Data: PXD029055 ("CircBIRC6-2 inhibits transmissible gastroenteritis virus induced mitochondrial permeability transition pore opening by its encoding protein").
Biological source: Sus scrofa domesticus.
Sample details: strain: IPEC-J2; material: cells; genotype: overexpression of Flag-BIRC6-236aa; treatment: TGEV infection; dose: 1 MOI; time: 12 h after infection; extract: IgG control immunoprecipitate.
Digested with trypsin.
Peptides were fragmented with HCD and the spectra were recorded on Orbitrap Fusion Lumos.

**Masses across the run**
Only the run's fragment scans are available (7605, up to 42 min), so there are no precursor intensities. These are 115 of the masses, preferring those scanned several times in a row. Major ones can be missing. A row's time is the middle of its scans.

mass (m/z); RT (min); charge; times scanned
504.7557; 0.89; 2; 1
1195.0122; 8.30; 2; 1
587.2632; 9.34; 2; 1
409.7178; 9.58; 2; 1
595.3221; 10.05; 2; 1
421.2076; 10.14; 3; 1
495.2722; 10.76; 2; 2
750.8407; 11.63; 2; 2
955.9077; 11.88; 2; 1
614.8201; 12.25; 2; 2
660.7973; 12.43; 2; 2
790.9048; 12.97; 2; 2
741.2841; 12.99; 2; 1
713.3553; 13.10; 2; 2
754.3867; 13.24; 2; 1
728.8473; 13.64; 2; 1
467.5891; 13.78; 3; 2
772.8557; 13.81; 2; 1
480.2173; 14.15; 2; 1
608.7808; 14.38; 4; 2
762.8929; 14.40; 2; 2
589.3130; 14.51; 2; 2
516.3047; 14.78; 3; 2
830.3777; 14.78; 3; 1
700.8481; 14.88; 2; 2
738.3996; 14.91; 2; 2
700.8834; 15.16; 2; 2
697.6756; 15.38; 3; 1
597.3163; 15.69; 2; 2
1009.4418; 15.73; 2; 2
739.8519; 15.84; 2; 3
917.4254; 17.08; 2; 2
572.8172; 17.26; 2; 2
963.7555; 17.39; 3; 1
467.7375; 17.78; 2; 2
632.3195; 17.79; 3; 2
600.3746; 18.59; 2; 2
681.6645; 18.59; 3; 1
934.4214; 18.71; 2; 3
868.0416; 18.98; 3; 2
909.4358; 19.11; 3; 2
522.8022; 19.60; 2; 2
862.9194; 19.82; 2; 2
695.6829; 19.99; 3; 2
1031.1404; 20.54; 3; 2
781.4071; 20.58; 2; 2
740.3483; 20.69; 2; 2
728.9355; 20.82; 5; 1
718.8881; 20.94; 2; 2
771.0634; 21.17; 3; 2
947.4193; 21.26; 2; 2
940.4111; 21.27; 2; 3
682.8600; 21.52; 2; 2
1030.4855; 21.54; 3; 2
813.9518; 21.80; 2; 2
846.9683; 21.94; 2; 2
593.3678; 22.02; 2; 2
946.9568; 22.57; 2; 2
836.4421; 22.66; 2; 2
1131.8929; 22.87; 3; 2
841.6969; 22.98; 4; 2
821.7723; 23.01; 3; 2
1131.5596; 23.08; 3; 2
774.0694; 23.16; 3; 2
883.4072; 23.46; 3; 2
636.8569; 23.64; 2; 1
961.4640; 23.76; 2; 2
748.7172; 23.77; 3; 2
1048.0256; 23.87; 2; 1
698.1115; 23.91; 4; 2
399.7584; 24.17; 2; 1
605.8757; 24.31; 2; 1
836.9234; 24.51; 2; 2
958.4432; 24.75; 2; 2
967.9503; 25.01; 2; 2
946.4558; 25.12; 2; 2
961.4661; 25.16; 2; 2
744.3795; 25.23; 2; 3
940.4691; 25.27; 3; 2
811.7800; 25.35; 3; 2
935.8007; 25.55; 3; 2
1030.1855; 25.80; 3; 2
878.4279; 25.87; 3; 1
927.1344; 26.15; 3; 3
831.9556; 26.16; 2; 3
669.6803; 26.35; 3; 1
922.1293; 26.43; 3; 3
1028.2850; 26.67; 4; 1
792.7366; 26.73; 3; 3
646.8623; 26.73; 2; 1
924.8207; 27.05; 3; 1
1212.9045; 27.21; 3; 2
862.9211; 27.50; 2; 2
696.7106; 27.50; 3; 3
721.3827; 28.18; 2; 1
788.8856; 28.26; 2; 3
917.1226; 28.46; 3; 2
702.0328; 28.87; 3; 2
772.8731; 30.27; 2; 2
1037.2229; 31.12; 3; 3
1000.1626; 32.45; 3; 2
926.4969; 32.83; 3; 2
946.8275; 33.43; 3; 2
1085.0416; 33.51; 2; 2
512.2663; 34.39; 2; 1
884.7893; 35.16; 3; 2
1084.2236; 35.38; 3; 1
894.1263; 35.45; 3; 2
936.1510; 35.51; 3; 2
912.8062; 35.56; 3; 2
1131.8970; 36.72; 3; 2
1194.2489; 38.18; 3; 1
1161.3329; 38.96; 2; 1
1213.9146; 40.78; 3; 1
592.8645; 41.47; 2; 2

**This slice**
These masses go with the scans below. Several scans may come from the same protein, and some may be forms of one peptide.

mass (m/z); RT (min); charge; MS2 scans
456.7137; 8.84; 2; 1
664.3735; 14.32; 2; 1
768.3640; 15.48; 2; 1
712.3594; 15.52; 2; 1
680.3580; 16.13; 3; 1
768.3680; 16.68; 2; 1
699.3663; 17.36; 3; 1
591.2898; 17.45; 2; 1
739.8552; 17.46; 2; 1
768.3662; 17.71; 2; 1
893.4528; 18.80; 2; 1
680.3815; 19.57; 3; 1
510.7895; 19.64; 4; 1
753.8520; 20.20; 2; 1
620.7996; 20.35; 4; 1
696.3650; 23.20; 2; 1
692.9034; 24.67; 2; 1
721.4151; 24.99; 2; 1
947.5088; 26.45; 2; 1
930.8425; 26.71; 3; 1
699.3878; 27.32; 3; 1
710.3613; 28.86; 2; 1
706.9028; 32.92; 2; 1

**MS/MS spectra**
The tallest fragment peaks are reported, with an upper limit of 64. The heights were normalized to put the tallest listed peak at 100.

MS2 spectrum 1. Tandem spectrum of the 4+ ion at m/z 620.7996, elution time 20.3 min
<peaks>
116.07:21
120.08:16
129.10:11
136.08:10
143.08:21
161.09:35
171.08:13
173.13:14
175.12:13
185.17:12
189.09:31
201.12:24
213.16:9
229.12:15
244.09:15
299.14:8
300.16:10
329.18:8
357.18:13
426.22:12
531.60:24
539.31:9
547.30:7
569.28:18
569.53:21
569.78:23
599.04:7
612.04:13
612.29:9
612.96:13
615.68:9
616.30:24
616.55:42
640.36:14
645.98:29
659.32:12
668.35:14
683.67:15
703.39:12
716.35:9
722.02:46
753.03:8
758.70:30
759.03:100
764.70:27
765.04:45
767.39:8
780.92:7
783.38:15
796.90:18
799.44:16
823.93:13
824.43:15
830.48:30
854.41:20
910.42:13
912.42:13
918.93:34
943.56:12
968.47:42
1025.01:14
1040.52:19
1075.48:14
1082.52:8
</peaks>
Labelled peaks:
ion	m/z
y1	175.12
y3	426.22
y4	539.31
y5	668.35
y6	783.38
y7	912.42
y8	1075.48
y10(2+)	659.32
y12(2+)	796.90
y12(3+)	531.60
y13(2+)	854.41
y14(2+)	918.93
y14(3+)	612.96
y15(2+)	968.47
y15(3+)	645.98
y16(2+)	1025.01
y16(3+)	683.67
y17(2+)	1082.52
y17(3+)	722.02
y18(3+)	764.70
y19(4+)	599.04
b2	189.09
y14-NH3(2+)	910.42
b2-H2O	171.08
b3-H2O	299.14
a2	161.09
p-H2O(4+)	616.30
p-NH3(4+)	616.55
IV-CO internal	185.17
DI-CO internal	201.12
IV internal	213.16
DI internal	229.12
QD internal	244.09
QDI internal	357.18
immonium F	120.08
immonium Y	136.08
y18(3+) isotope	765.04
Peptide call: STQDIVEDFKNKYEDEINHR
Probability correct: 99%

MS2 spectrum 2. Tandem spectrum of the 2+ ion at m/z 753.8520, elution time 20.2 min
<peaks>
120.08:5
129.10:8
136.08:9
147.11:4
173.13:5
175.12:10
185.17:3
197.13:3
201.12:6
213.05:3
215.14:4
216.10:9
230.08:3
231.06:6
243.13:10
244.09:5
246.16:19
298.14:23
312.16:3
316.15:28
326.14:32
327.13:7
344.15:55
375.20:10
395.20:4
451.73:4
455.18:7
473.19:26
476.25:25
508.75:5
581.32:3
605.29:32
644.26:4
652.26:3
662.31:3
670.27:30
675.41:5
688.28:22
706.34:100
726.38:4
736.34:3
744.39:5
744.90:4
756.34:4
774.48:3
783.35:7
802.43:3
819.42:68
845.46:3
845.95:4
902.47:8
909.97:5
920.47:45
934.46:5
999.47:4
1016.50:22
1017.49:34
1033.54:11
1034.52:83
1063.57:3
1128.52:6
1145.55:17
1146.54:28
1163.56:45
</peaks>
Labelled peaks:
ion	m/z
y1	175.12
y2	246.16
y3	375.20
y4	476.25
y5	605.29
y6	706.34
y7	819.42
y8	920.47
y9	1034.52
y10	1163.56
b2	231.06
b3	344.15
b4	473.19
b6	688.28
y8-H2O	902.47
y8-H2O(2+)	451.73
y9-H2O	1016.50
y9-NH3	1017.49
y9-H2O(2+)	508.75
y10-H2O	1145.55
y10-NH3	1146.54
b2-H2O	213.05
b3-H2O	326.14
b4-H2O	455.18
b6-H2O	670.27
b7-H2O	783.35
a3	316.15
SL-CO internal	173.13
TL-H2O internal	197.13
SL internal	201.12
TL internal	215.14
NT internal	216.10
LE internal	243.13
EN internal	244.09
Peptide call: [+27.9949]-DSLENTLTETEAR
Probability correct: 70%
Competing matches: DS[+27.9949]LENTLTETEAR (15%)
Same sequence; the site is what is uncertain.

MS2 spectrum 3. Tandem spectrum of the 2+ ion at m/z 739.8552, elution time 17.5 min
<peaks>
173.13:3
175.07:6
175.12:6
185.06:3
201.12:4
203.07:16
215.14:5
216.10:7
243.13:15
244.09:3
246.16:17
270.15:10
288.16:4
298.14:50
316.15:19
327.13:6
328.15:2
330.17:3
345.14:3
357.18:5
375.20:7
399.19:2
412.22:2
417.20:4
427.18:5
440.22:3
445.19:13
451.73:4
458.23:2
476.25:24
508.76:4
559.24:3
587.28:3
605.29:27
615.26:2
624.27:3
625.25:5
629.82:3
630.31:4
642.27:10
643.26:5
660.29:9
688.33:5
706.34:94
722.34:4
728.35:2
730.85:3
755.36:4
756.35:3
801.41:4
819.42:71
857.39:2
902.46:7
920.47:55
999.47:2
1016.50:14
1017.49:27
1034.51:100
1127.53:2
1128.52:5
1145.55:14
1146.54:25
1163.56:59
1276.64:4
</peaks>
Labelled peaks:
ion	m/z
y1	175.12
y2	246.16
y3	375.20
y4	476.25
y5	605.29
y6	706.34
y7	819.42
y8	920.47
y9	1034.51
y10	1163.56
y11	1276.64
b2	203.07
b3	316.15
b4	445.19
b5	559.24
b6	660.29
y5-H2O	587.28
y6-H2O	688.33
y7-H2O	801.41
y8-H2O	902.46
y8-H2O(2+)	451.73
y9-H2O	1016.50
y9-NH3	1017.49
y9-H2O(2+)	508.76
y10-H2O	1145.55
y10-NH3	1146.54
y11-H2O(2+)	629.82
y11-NH3(2+)	630.31
b2-H2O	185.06
b3-H2O	298.14
b4-H2O	427.18
b6-H2O	642.27
b6-NH3	643.26
b7-H2O	755.36
b7-NH3	756.35
b8-NH3	857.39
a2	175.07
a3	288.16
a4	417.20
p-H2O(2+)	730.85
SL-CO internal	173.13
SL internal	201.12
TL internal	215.14
NT internal	216.10
LE internal	243.13
EN internal	244.09
ENT-H2O internal	327.13
SLE internal	330.17
ENT internal	345.14
LEN internal	357.18
LENT internal	458.23
Peptide call: DSLENTLTETEAR
Probability correct: 99%

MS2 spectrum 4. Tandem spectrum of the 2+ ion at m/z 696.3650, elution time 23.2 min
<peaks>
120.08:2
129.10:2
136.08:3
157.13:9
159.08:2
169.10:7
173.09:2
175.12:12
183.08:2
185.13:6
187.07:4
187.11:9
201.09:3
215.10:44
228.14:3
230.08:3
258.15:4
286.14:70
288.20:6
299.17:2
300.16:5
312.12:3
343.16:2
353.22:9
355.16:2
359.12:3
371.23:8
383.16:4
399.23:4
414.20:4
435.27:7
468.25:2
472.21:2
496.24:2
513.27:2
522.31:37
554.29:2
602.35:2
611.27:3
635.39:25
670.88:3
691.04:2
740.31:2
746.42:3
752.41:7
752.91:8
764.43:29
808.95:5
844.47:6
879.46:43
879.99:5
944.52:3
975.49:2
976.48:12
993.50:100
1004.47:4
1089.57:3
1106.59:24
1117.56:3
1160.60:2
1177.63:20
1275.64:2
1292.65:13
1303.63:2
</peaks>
Labelled peaks:
ion	m/z
y1	175.12
y2	288.20
y3	435.27
y4	522.31
y5	635.39
y6	764.43
y7	879.46
y8	993.50
y9	1106.59
y10	1177.63
y11	1292.65
b2	215.10
b3	286.14
b4	399.23
b5	513.27
y6-H2O	746.42
y8-H2O	975.49
y8-NH3	976.48
y9-NH3	1089.57
y10-NH3	1160.60
y11-NH3	1275.64
b5-NH3	496.24
b6-NH3	611.27
b7-NH3	740.31
a2	187.11
a3	258.15
a4	371.23
AL-CO internal	157.13
DA-CO internal	159.08
AL internal	185.13
DA internal	187.07
LN internal	228.14
ND internal	230.08
ALN internal	299.17
DAL internal	300.16
LND internal	343.16
NDE internal	359.12
DALN internal	414.20
LNDE internal	472.21
immonium F	120.08
Peptide call: VDALNDEISFLR
Probability correct: 99%

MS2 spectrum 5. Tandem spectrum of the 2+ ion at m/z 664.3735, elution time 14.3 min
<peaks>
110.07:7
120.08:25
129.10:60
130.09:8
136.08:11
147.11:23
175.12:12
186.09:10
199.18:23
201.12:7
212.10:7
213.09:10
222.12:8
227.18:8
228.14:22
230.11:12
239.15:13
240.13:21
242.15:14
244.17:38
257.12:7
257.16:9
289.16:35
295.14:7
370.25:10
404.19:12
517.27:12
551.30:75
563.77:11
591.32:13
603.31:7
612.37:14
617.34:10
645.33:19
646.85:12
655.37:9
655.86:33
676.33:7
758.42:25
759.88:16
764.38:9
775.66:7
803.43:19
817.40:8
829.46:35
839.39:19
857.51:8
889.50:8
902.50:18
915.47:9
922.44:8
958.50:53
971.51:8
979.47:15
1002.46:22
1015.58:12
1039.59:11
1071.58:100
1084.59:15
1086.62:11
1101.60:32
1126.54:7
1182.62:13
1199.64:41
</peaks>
Labelled peaks:
ion	m/z
y1	175.12
y3	289.16
y4	404.19
y5	517.27
y6	645.33
y7	758.42
y8	829.46
y9	958.50
y10	1071.58
y11	1199.64
b2	257.16
b3	370.25
b9	1039.59
y11-NH3	1182.62
y11-H2O(2+)	591.32
b2-H2O	239.15
b2-NH3	240.13
p-H2O(2+)	655.37
p-NH3(2+)	655.86
QL internal	242.15
Peptide call: KQLEALQLDGGR
Probability correct: 99%

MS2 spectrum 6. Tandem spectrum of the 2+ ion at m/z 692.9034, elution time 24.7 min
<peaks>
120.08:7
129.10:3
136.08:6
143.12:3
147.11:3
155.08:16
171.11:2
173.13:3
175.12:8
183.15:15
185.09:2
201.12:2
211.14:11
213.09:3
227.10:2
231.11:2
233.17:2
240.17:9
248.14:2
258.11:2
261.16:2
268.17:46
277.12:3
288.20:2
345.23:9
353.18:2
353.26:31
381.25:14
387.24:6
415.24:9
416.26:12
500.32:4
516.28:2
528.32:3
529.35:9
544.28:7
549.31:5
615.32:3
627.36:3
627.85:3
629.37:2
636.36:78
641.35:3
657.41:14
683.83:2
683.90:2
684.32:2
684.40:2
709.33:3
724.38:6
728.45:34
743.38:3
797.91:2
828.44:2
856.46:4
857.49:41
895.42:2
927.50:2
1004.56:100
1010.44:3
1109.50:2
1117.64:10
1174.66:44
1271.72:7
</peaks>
Labelled peaks:
ion	m/z
y1	175.12
y2	288.20
y3	345.23
y4	416.26
y5	529.35
y6	657.41
y7	728.45
y8	857.49
y9	1004.56
y10	1117.64
y11	1174.66
y12	1271.72
y12(2+)	636.36
b2	211.14
b3	268.17
b4	381.25
b5	528.32
b8	856.46
y12-H2O(2+)	627.36
y12-NH3(2+)	627.85
a2	183.15
a3	240.17
a4	353.26
a5	500.32
p-H2O(2+)	683.90
GI-CO internal	143.12
PG internal	155.08
GI internal	171.11
IF-CO internal	233.17
IF internal	261.16
FE internal	277.12
PGIF internal	415.24
PGIFE internal	544.28
PGIFEA internal	615.32
immonium F	120.08
p-H2O(2+) isotope	684.40
Peptide call: LPGIFEAQIAGLR
Probability correct: 99%

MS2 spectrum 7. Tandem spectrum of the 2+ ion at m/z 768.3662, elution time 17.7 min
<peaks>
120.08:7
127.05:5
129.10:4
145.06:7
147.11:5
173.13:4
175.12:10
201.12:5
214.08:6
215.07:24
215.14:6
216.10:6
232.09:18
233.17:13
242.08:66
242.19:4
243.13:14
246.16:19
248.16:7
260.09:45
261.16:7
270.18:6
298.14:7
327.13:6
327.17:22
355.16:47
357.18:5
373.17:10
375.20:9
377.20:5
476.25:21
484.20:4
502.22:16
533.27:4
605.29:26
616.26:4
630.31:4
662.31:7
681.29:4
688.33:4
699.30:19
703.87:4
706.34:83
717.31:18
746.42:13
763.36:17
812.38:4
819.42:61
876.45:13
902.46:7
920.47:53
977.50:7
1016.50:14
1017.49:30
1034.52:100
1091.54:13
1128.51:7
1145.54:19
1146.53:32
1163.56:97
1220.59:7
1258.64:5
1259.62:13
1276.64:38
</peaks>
Relative to scan 3, this peptide measures about 57.02 Da heavier. The peaks in common include scan 3's y4, y5, y6, y7, y8, y9, y10 and y11. Moved by the same mass: that scan's b2 to 260.09, b3 to 373.17, b4 to 502.22, b5 to 616.26, b6 to 717.31.
Labelled peaks:
ion	m/z
y1	175.12
y2	246.16
y3	375.20
y4	476.25
y5	605.29
y6	706.34
y7	819.42
y8	920.47
y9	1034.52
y10	1163.56
y11	1276.64
b2	260.09
b3	373.17
b4	502.22
b5	616.26
b6	717.31
y6-H2O	688.33
y8-H2O	902.46
y9-H2O	1016.50
y9-NH3	1017.49
y10-H2O	1145.54
y10-NH3	1146.53
y11-H2O	1258.64
y11-NH3	1259.62
y11-NH3(2+)	630.31
b2-H2O	242.08
b3-H2O	355.16
b4-H2O	484.20
b6-H2O	699.30
b7-H2O	812.38
a1	145.06
a2	232.09
SL-CO internal	173.13
SL internal	201.12
TL internal	215.14
NT internal	216.10
LE internal	243.13
LEN internal	357.18
Peptide call: [+57.0215]-DSLENTLTETEAR
Probability correct: 55%
Competing matches: D[+57.0215]SLENTLTETEAR (20%)
Same sequence; the site is what is uncertain.

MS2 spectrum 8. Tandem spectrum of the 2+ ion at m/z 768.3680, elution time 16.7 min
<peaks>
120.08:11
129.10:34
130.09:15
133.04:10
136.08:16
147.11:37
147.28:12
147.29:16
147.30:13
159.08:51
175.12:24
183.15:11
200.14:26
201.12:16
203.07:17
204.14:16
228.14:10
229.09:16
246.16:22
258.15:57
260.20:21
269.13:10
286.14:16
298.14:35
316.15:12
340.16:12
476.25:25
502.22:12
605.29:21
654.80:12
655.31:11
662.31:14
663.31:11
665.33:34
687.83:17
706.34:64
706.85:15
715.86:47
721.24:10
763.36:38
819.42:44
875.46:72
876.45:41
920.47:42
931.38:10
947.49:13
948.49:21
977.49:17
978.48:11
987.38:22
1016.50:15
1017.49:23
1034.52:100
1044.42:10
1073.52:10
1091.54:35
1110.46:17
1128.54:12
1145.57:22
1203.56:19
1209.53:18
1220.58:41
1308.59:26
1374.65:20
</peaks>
Against scan 3, the neutral mass is about 57.03 Da heavier. Shared peaks include scan 3's y1, y2, y4, y5, y6, y7, y8 and y9. Moved by the same mass: that scan's b4 to 502.22, y10 to 1220.58.
Labelled peaks:
ion	m/z
y1	175.12
y2	246.16
y4	476.25
y5	605.29
y6	706.34
y7	819.42
y8	920.47
y9	1034.52
y10	1220.58
b2	203.07
b3	316.15
b4	502.22
y9-H2O	1016.50
y9-NH3	1017.49
y10-NH3	1203.56
b3-H2O	298.14
Peptide call: DSLE[+57.0215]NTLTETEAR
Probability correct: 75%

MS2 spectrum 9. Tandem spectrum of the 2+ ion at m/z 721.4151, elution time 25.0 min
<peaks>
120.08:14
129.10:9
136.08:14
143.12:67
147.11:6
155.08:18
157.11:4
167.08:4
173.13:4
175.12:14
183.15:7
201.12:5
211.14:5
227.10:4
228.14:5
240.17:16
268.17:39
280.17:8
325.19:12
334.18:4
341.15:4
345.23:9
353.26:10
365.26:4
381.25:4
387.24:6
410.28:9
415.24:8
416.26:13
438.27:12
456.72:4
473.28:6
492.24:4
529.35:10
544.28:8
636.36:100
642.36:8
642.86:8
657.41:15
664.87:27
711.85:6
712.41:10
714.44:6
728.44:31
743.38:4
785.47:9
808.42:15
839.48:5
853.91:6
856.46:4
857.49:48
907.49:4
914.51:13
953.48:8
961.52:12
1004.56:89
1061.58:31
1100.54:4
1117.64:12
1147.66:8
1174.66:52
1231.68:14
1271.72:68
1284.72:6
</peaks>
Relative to scan 6, this peptide measures about 57.02 Da heavier. Shared peaks include scan 6's y6, y7, y8, y9, y10, y11, y12 and y12(2+). Shifted by that mass: scan 6's b2 to 268.17, b3 to 325.19, b4 to 438.27.
Labelled peaks:
ion	m/z
y1	175.12
y3	345.23
y4	416.26
y5	529.35
y6	657.41
y7	728.44
y8	857.49
y9	1004.56
y10	1117.64
y11	1174.66
y12	1271.72
y12(2+)	636.36
b2	268.17
b3	325.19
b4	438.27
y1-H2O	157.11
y8-H2O	839.48
a1	143.12
a2	240.17
a4	410.28
p-H2O(2+)	712.41
PG internal	155.08
PGIF internal	415.24
PGIFE internal	544.28
immonium F	120.08
Peptide call: [+57.0215]-LPGIFEAQIAGLR
Probability correct: 70%

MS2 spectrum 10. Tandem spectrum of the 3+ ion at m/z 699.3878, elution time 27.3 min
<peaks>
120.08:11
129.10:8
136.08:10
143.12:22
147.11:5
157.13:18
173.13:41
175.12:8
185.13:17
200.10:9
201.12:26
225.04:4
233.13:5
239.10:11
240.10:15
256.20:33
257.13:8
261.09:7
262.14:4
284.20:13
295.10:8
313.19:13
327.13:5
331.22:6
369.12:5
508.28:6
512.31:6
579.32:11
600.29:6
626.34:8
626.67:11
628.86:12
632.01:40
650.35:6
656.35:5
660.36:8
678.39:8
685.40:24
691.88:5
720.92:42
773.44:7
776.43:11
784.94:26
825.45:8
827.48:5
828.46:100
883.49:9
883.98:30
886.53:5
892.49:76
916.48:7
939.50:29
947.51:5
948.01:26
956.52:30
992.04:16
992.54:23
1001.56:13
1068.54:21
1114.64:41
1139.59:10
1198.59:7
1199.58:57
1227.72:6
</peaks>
Labelled peaks:
ion	m/z
y1	175.12
y2	331.22
y10(2+)	628.86
y11(2+)	685.40
y12(2+)	720.92
y13(2+)	784.94
y14(2+)	828.46
y15(2+)	892.49
y16(2+)	956.52
y17(2+)	992.04
b2	185.13
b3	313.19
y13-NH3(2+)	776.43
y15-H2O(2+)	883.49
y15-NH3(2+)	883.98
y16-H2O(2+)	947.51
y16-NH3(2+)	948.01
a2	157.13
AQ internal	200.10
QQ internal	257.13
y17(2+) isotope	992.54
Peptide call: LAQQSQALQELIAELERR
Probability correct: 99%
Further peaks fit a co-eluting peptide: TVMENFVAFVDK (2+), giving y1 147.11, b2 201.12, y2 262.14, y4 508.28, y5 579.32, y6 678.39, y7 825.45, y8 939.50, y9 1068.54, y10 1199.58

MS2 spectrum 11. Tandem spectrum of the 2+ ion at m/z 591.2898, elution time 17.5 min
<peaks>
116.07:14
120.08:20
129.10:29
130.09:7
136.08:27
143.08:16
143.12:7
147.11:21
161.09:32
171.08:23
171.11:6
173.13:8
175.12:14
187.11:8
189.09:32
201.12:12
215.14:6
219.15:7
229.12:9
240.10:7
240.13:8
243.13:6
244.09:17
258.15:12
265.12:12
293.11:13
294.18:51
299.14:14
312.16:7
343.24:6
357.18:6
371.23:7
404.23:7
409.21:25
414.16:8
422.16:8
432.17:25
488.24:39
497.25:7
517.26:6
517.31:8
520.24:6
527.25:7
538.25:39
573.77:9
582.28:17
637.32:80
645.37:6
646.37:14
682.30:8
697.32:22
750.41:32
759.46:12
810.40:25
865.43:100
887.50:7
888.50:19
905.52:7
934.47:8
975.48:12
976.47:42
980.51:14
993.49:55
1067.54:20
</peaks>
Labelled peaks:
ion	m/z
y1	147.11
y2	294.18
y3	409.21
y4	538.25
y5	637.32
y6	750.41
y7	865.43
y8	993.49
y8(2+)	497.25
b2	189.09
b4	432.17
y1-H2O	129.10
y1-NH3	130.09
y4-H2O	520.24
y8-H2O	975.48
y8-NH3	976.47
y8-H2O(2+)	488.24
b2-H2O	171.08
b3-H2O	299.14
b4-H2O	414.16
b5-H2O	527.25
a2	161.09
p-H2O(2+)	582.28
DI internal	229.12
QD internal	244.09
QDI internal	357.18
immonium F	120.08
Peptide call: STQDIVEDFK
Probability correct: 99%
Further peaks fit a co-eluting peptide: ISGLIYEETR (2+), giving y1 175.12, b2 201.12, b3 258.15, b4 371.23, y5 697.32, y6 810.40, y8 980.51, y9 1067.54

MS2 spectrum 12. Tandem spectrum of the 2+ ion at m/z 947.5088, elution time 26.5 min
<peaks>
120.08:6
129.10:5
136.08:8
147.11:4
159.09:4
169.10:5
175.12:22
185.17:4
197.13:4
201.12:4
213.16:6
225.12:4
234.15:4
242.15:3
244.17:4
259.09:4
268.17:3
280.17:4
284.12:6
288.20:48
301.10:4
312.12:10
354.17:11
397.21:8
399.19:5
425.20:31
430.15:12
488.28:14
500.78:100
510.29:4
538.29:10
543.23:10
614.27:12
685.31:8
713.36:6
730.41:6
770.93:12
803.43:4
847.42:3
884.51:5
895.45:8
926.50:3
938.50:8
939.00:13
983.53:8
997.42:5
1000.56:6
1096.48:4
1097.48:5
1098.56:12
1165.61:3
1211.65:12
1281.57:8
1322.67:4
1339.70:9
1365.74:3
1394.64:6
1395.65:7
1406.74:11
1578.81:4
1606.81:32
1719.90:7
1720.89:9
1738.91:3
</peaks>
Labelled peaks:
ion	m/z
y1	175.12
y2	288.20
y4	488.28
y6	730.41
y9	1000.56
y9(2+)	500.78
y14(2+)	770.93
b2	225.12
b3	354.17
b4	425.20
b5	538.29
b13	1406.74
b15	1606.81
b16	1719.90
y8-NH3	926.50
y9-NH3	983.53
y10-NH3	1098.56
y11-NH3	1211.65
y12-NH3	1339.70
a2	197.13
a4	397.21
a5	510.29
a15	1578.81
p-H2O(2+)	938.50
p-NH3(2+)	939.00
LQ internal	242.15
b16 isotope	1720.89
Peptide call: [-17.0265]-QLEALQLDGGRLEAELR
Probability correct: 99%

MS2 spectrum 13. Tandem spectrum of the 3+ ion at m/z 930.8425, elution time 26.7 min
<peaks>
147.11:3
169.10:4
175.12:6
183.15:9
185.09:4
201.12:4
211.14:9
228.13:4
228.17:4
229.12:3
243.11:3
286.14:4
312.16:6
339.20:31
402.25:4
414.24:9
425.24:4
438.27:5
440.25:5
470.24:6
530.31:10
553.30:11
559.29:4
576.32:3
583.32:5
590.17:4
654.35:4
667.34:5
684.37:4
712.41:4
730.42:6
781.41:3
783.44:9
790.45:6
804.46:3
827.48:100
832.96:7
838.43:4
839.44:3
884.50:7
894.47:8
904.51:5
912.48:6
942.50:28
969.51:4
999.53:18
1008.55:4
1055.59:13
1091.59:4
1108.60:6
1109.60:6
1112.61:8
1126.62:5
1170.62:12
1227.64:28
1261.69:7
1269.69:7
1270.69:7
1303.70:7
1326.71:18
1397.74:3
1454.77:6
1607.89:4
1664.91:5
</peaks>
Labelled peaks:
ion	m/z
y1	175.12
y3	402.25
y4	530.31
y6	730.42
y7	827.48
y7(2+)	414.24
y8	942.50
y9	1055.59
y10	1227.64
y11	1326.71
y12	1454.77
y14	1664.91
y14(2+)	832.96
b2	229.12
b8	912.48
b10	1126.62
y6-H2O	712.41
b3-H2O	312.16
b4-H2O	425.24
b6-H2O	667.34
b8-H2O	894.47
b9-NH3	1008.55
b10-H2O	1108.60
b10-NH3	1109.60
a2	201.12
PL-CO internal	183.15
PS internal	185.09
PL internal	211.14
IN internal	228.13
NQ internal	243.11
D[+57.0215]I internal	286.14
PLQ internal	339.20
PLQV internal	438.27
TPLQ internal	440.25
INQN internal	470.24
Peptide call: EVTINQNLLTPLQVD[+57.0215]IDPSIQQVR
Probability correct: 55%
Competing matches: EVTINQNLLTPLQVDID[+57.0215]PSIQQVR (15%)
Same sequence; the site is what is uncertain.

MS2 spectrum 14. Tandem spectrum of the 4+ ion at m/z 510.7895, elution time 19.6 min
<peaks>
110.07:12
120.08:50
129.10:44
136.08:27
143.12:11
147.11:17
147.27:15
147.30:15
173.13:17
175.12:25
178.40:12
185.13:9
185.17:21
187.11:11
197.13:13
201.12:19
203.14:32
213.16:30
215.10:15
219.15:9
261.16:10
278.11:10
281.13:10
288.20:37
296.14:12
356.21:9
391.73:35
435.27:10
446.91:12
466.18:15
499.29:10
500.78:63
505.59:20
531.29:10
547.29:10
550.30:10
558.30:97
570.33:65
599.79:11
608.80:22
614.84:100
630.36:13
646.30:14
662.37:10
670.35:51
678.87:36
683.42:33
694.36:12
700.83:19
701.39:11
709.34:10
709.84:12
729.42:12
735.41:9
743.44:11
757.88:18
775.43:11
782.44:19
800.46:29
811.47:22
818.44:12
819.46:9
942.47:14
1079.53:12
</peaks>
Labelled peaks:
ion	m/z
y1	175.12
y2	288.20
y9(2+)	500.78
y10(2+)	558.30
y11(2+)	614.84
y12(2+)	678.87
y13(2+)	735.41
b4	499.29
b5	570.33
b6	683.42
b7	811.47
y12-NH3(2+)	670.35
Peptide call: KQLEALQLDGGRLEAELR as its M+1 isotope
Probability correct: 90%

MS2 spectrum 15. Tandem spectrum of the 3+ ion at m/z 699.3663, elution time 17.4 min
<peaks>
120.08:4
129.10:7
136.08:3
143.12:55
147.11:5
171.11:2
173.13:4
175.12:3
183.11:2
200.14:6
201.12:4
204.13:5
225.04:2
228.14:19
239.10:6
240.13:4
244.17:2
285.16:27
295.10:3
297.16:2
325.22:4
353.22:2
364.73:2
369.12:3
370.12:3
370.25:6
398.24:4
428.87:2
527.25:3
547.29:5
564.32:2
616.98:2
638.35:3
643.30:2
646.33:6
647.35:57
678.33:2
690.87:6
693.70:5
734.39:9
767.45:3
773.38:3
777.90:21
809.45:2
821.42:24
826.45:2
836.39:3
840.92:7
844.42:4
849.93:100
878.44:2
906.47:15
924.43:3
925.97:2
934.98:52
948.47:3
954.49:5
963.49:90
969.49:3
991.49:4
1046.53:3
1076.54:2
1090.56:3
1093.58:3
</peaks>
Labelled peaks:
ion	m/z
y1	175.12
y12(2+)	647.35
y13(2+)	690.87
y14(2+)	734.39
y15(2+)	777.90
y16(2+)	821.42
y17(2+)	849.93
y18(2+)	906.47
y19(2+)	934.98
y20(2+)	963.49
b1	171.11
b2	228.14
b3	285.16
b4	398.24
y8-NH3	826.45
y12-H2O(2+)	638.35
y17-H2O(2+)	840.92
y19-H2O(2+)	925.97
y20-H2O(2+)	954.49
a1	143.12
a2	200.14
a4	370.25
SL-CO internal	173.13
SL-H2O internal	183.11
SL internal	201.12
immonium Y	136.08
Peptide call: [+57.0215]-LGGLGSSSSSSLYGLSASRPR
Probability correct: 75%
Competing matches: [+57.0215]-LGGLGSSSSSLSYGLSASRPR (10%)
These differ by one swap of neighbours.

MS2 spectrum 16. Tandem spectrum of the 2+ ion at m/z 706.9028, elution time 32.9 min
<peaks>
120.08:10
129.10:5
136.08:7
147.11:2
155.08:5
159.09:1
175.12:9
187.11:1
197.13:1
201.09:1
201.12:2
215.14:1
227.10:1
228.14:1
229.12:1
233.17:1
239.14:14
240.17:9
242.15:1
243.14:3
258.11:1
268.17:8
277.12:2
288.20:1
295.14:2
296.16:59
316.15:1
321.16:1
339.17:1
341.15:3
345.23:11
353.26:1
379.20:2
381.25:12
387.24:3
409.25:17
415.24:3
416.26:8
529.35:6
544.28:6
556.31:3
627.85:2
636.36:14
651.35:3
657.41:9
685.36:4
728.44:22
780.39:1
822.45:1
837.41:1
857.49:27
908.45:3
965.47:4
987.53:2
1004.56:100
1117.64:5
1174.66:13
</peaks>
Relative to scan 6, the neutral mass is about 28.00 Da heavier. The peaks in common include scan 6's y5, y6, y7, y8, y9, y10, y11 and y12(2+). Moved by the same mass: that scan's b2 to 239.14, b3 to 296.16, b4 to 409.25, b5 to 556.31.
Labelled peaks:
ion	m/z
y1	175.12
y2	288.20
y3	345.23
y4	416.26
y5	529.35
y6	657.41
y7	728.44
y8	857.49
y9	1004.56
y10	1117.64
y11	1174.66
y12(2+)	636.36
b2	239.14
b3	296.16
b4	409.25
b5	556.31
b6	685.36
y9-NH3	987.53
y12-NH3(2+)	627.85
a3	268.17
a4	381.25
PG internal	155.08
EA internal	201.09
QI internal	242.15
FE internal	277.12
PGIF internal	415.24
PGIFE internal	544.28
immonium F	120.08
Peptide call: [+27.9949]-LPGIFEAQIAGLR
Probability correct: 90%

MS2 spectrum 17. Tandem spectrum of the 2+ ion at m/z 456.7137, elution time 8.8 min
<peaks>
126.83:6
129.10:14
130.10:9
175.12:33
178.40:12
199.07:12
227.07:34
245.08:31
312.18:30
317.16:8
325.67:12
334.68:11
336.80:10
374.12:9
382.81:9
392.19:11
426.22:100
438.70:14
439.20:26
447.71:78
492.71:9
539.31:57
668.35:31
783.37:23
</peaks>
Relative to scan 1, this peptide measures about 1567.76 Da lighter. Shared peaks include scan 1's y1, y3, y4, y5 and y6.
Labelled peaks:
ion	m/z
y1	175.12
y2	312.18
y3	426.22
y4	539.31
y5	668.35
y5(2+)	334.68
y6	783.37
y6(2+)	392.19
b2	245.08
b3	374.12
y5-H2O(2+)	325.67
b2-H2O	227.07
p-H2O(2+)	447.71
Peptide call: EDEINHR
Probability correct: 99%

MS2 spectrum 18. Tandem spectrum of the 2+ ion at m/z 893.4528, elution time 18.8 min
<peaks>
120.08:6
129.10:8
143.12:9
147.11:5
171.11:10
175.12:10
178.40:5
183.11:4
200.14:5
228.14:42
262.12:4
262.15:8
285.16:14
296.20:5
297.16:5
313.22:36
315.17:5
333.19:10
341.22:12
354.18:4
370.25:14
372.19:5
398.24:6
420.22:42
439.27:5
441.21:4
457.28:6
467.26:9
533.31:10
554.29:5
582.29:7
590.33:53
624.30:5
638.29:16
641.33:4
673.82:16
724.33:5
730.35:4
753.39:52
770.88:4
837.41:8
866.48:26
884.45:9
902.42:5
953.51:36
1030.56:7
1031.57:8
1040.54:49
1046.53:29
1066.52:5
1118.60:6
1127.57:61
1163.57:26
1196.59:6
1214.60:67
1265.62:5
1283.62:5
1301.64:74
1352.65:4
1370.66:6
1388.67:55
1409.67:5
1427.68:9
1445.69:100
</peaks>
Labelled peaks:
ion	m/z
y1	175.12
y2	262.15
y3	333.19
y4	420.22
y5	533.31
y6	590.33
y7	753.39
y8	866.48
y9	953.51
y10	1040.54
y11	1127.57
y12	1214.60
y13	1301.64
y14	1388.67
y15	1445.69
b2	171.11
b3	228.14
b4	341.22
b5	398.24
b13	1196.59
y13-H2O	1283.62
y14-H2O	1370.66
y15-H2O	1427.68
y16-H2O(2+)	770.88
b6-H2O	467.26
b7-H2O	554.29
b8-H2O	641.33
b11-H2O	902.42
a2	143.12
a3	200.14
a4	313.22
a5	370.25
p-H2O(2+)	884.45
GGLG internal	285.16
GLGS internal	315.17
Peptide call: LGGLGSSSSSSLYGLSASR
Probability correct: 99%

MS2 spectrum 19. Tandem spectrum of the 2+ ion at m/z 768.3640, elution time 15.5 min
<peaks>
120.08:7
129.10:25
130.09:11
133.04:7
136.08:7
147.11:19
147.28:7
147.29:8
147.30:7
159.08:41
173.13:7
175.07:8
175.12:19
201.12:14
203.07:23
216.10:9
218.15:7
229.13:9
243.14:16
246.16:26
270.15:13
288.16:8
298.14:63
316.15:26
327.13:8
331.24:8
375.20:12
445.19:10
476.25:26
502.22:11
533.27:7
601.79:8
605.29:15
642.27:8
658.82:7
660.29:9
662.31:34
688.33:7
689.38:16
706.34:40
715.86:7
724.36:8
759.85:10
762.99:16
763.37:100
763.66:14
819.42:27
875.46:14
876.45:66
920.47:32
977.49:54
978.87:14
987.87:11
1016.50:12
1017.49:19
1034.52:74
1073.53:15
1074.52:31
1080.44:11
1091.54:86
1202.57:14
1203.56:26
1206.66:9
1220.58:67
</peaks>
Relative to scan 3, the neutral mass is about 57.02 Da heavier. Recurring here: scan 3's b2, b3, b4, b6, y1, y2, y3 and y4. Moved by the same mass: that scan's y5 to 662.31, y6 to 763.37, y7 to 876.45, y8 to 977.49, y9 to 1091.54.
Labelled peaks:
ion	m/z
y1	175.12
y2	246.16
y3	375.20
y4	476.25
y5	662.31
y6	763.37
y7	876.45
y8	977.49
y9	1091.54
y10	1220.58
b2	203.07
b3	316.15
b4	445.19
b6	660.29
y2-NH3	229.13
y9-H2O	1073.53
y9-NH3	1074.52
y10-H2O	1202.57
y10-NH3	1203.56
y10-H2O(2+)	601.79
y11-NH3(2+)	658.82
b3-H2O	298.14
b6-H2O	642.27
a2	175.07
a3	288.16
p-NH3(2+)	759.85
SL-CO internal	173.13
SL internal	201.12
NT internal	216.10
LE internal	243.14
Peptide call: DSLENTLTE[+57.0215]TEAR
Probability correct: 50%
Competing matches: DSLE[+57.0215]NTLTETEAR (10%)
Same sequence; the site is what is uncertain.

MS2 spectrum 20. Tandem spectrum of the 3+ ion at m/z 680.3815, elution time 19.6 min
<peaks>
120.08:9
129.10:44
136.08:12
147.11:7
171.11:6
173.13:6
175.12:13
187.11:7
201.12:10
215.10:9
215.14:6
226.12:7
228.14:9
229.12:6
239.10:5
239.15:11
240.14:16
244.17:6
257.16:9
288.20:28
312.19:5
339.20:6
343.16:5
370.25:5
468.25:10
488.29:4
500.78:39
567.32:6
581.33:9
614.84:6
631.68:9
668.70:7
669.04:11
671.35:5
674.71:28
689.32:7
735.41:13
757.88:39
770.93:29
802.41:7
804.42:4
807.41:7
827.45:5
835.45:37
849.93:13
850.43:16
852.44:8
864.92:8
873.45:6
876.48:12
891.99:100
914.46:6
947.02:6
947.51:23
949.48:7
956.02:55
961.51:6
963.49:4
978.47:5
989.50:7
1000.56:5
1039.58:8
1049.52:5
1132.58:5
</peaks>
Compared with scan 5, this peptide measures about 711.39 Da heavier. The peaks in common include that scan's b2, b3, b9 and y1. Moved by the same mass: that scan's y3 to 1000.56 (y9 here).
Labelled peaks:
ion	m/z
y1	175.12
y2	288.20
y4	488.29
y9	1000.56
y9(2+)	500.78
y11(2+)	614.84
y13(2+)	735.41
y14(2+)	770.93
y15(2+)	835.45
y16(2+)	891.99
y17(2+)	956.02
b2	257.16
b3	370.25
b9	1039.58
b16(2+)	876.48
y17-H2O(2+)	947.02
y17-NH3(2+)	947.51
b2-H2O	239.15
b2-NH3	240.14
p-NH3(3+)	674.71
LD-CO internal	201.12
LD internal	229.12
LDGG internal	343.16
Peptide call: KQLEALQLDGGRLEAELR
Probability correct: 99%

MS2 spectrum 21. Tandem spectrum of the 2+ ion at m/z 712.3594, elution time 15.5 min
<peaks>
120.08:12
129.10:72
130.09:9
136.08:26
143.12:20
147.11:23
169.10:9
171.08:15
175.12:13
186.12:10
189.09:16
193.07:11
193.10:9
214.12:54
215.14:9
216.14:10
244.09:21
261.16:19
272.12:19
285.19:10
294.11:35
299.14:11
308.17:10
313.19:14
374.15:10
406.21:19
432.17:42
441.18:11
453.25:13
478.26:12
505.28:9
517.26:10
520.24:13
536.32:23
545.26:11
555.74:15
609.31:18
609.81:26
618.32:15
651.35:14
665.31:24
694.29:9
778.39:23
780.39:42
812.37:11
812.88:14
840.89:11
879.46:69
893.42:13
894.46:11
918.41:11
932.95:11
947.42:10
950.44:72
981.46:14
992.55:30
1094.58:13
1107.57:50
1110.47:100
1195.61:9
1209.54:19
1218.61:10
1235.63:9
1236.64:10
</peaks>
Against scan 11, this peptide measures about 242.14 Da heavier. Shared peaks include scan 11's b2, b4 and y1. Shifted by that mass: scan 11's y2 to 536.32 (y4 here), y3 to 651.35 (y5 here), y4 to 780.39 (y6 here), y5 to 879.46 (y7 here), y6 to 992.55 (y8 here).
Labelled peaks:
ion	m/z
y1	147.11
y2	261.16
y4	536.32
y5	651.35
y6	780.39
y7	879.46
y8	992.55
y9	1107.57
y10	1235.63
y10(2+)	618.32
b2	189.09
b4	432.17
b5	545.26
y1-H2O	129.10
y1-NH3	130.09
y10-NH3	1218.61
y10-H2O(2+)	609.31
y10-NH3(2+)	609.81
b2-H2O	171.08
b3-H2O	299.14
a5	517.26
EDFK internal	520.24
immonium F	120.08
y10 isotope	1236.64
Peptide call: STQDIVEDFKNK
Probability correct: 99%

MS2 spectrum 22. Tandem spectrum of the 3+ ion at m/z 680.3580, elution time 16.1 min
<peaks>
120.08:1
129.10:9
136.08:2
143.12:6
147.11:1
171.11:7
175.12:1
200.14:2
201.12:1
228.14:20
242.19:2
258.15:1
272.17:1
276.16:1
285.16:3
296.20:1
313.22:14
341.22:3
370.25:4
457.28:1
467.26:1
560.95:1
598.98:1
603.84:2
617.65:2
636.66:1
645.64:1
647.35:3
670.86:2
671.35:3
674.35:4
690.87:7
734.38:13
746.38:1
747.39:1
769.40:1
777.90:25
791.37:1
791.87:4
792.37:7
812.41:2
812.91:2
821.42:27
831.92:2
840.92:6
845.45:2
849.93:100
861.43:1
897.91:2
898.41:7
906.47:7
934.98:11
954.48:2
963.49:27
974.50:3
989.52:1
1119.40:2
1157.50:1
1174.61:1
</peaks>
Compared with scan 18, this peptide measures about 253.16 Da heavier. The peaks in common include that scan's b2, b3, b4 and y1.
Labelled peaks:
ion	m/z
y1	175.12
y2	272.17
y11(2+)	603.84
y12(2+)	647.35
y13(2+)	690.87
y14(2+)	734.38
y15(2+)	777.90
y16(2+)	821.42
y17(2+)	849.93
y18(2+)	906.47
y19(2+)	934.98
y20(2+)	963.49
b2	171.11
b3	228.14
b4	341.22
y9-NH3	989.52
y16-H2O(2+)	812.41
y17-H2O(2+)	840.92
y20-H2O(2+)	954.48
b6-H2O	467.26
a2	143.12
a3	200.14
a4	313.22
p-H2O(3+)	674.35
SL internal	201.12
LGS internal	258.15
GGLG internal	285.16
immonium Y	136.08
y16-H2O(2+) isotope	812.91
Peptide call: LGGLGSSSSSSLYGLSASRPR
Probability correct: 99%

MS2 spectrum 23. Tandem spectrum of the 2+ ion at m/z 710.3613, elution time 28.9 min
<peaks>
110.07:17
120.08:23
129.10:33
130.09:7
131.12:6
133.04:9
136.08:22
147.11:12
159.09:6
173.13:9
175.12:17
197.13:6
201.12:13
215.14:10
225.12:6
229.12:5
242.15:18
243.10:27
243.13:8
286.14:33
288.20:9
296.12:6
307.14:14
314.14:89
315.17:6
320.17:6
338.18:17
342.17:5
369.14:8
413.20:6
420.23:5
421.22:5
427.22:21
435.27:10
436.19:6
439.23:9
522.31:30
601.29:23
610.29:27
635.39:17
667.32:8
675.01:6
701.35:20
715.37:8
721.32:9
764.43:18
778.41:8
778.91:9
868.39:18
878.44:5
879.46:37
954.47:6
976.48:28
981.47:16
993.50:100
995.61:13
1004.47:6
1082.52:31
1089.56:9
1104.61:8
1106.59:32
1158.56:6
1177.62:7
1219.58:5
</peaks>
Compared with scan 4, the neutral mass is about 27.99 Da heavier. The peaks in common include scan 4's y3, y4, y5, y6, y7, y8, y9 and y10. Shifted by that mass: that scan's b2 to 243.10, b3 to 314.14, b4 to 427.22.
Labelled peaks:
ion	m/z
y1	175.12
y2	288.20
y3	435.27
y4	522.31
y5	635.39
y6	764.43
y7	879.46
y8	993.50
y9	1106.59
y10	1177.62
b2	243.10
b3	314.14
b4	427.22
y8-NH3	976.48
y9-NH3	1089.56
b3-H2O	296.12
a3	286.14
IS-CO internal	173.13
IS internal	201.12
EI-CO internal	215.14
EI-H2O internal	225.12
EI internal	243.13
immonium F	120.08
Peptide call: [+27.9949]-VDALNDEISFLR
Probability correct: 90%

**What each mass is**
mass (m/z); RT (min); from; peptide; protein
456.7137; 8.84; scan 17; EDEINHR; Keratin, type II cytoskeletal 7 (A0A4X1WC36) (or a close relative)
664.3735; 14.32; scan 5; KQLEALQLDGGR; Keratin, type II cytoskeletal 7 (A0A4X1WC36) (or a close relative)
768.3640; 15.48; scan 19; DSLENTLTE[+57.0215]TEAR (uncertain); -
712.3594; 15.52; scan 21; STQDIVEDFKNK; Keratin, type II cytoskeletal 7 (A0A4X1WC36) (or a close relative)
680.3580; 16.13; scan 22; LGGLGSSSSSSLYGLSASRPR; Keratin, type II cytoskeletal 7 (A0A4X1WC36) (or a close relative)
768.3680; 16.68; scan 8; DSLE[+57.0215]NTLTETEAR (uncertain); -
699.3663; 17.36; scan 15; [+57.0215]-LGGLGSSSSSSLYGLSASRPR (uncertain); Keratin, type II cytoskeletal 7 (A0A4X1WC36) (or a close relative), if the peptide is right
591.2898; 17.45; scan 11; STQDIVEDFK; Keratin, type II cytoskeletal 7 (A0A4X1WC36) (or a close relative)
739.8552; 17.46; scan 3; DSLENTLTETEAR; -
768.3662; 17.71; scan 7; [+57.0215]-DSLENTLTETEAR (uncertain); -
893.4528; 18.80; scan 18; LGGLGSSSSSSLYGLSASR; Keratin, type II cytoskeletal 7 (A0A4X1WC36) (or a close relative)
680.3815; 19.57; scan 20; KQLEALQLDGGRLEAELR; Keratin, type II cytoskeletal 7 (A0A4X1WC36) (or a close relative)
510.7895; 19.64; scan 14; KQLEALQLDGGRLEAELR as its M+1 isotope; Keratin, type II cytoskeletal 7 (A0A4X1WC36) (or a close relative)
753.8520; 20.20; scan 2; [+27.9949]-DSLENTLTETEAR (site uncertain); -
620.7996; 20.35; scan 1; STQDIVEDFKNKYEDEINHR; Keratin, type II cytoskeletal 7 (A0A4X1WC36) (or a close relative)
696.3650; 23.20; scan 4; VDALNDEISFLR; Keratin, type II cytoskeletal 7 (A0A4X1WC36) (or a close relative)
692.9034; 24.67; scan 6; LPGIFEAQIAGLR; Keratin, type II cytoskeletal 7 (A0A4X1WC36) (or a close relative)
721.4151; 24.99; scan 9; [+57.0215]-LPGIFEAQIAGLR (uncertain); Keratin, type II cytoskeletal 7 (A0A4X1WC36) (or a close relative), if the peptide is right
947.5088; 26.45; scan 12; [-17.0265]-QLEALQLDGGRLEAELR; Keratin, type II cytoskeletal 7 (A0A4X1WC36) (or a close relative)
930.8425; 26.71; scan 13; EVTINQNLLTPLQVD[+57.0215]IDPSIQQVR (uncertain); Keratin, type II cytoskeletal 7 (A0A4X1WC36) (or a close relative), if the peptide is right
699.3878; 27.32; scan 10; LAQQSQALQELIAELERR; E3 ubiquitin-protein ligase TRIM21 (A0A8D0V7X5)
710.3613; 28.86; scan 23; [+27.9949]-VDALNDEISFLR; Keratin, type II cytoskeletal 7 (A0A4X1WC36) (or a close relative)
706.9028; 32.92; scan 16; [+27.9949]-LPGIFEAQIAGLR; Keratin, type II cytoskeletal 7 (A0A4X1WC36) (or a close relative)

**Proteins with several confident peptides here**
- Scans 1, 4, 5, 6, 11, 12, 14, 16, 17, 18, 20, 21, 22 and 23: 11 peptides of Keratin, type II cytoskeletal 7 (A0A4X1WC36). These scans cover residues 31-51, 140-190 and 218-229 of its 468 residues. Scans 9, 13 and 15 may belong here too.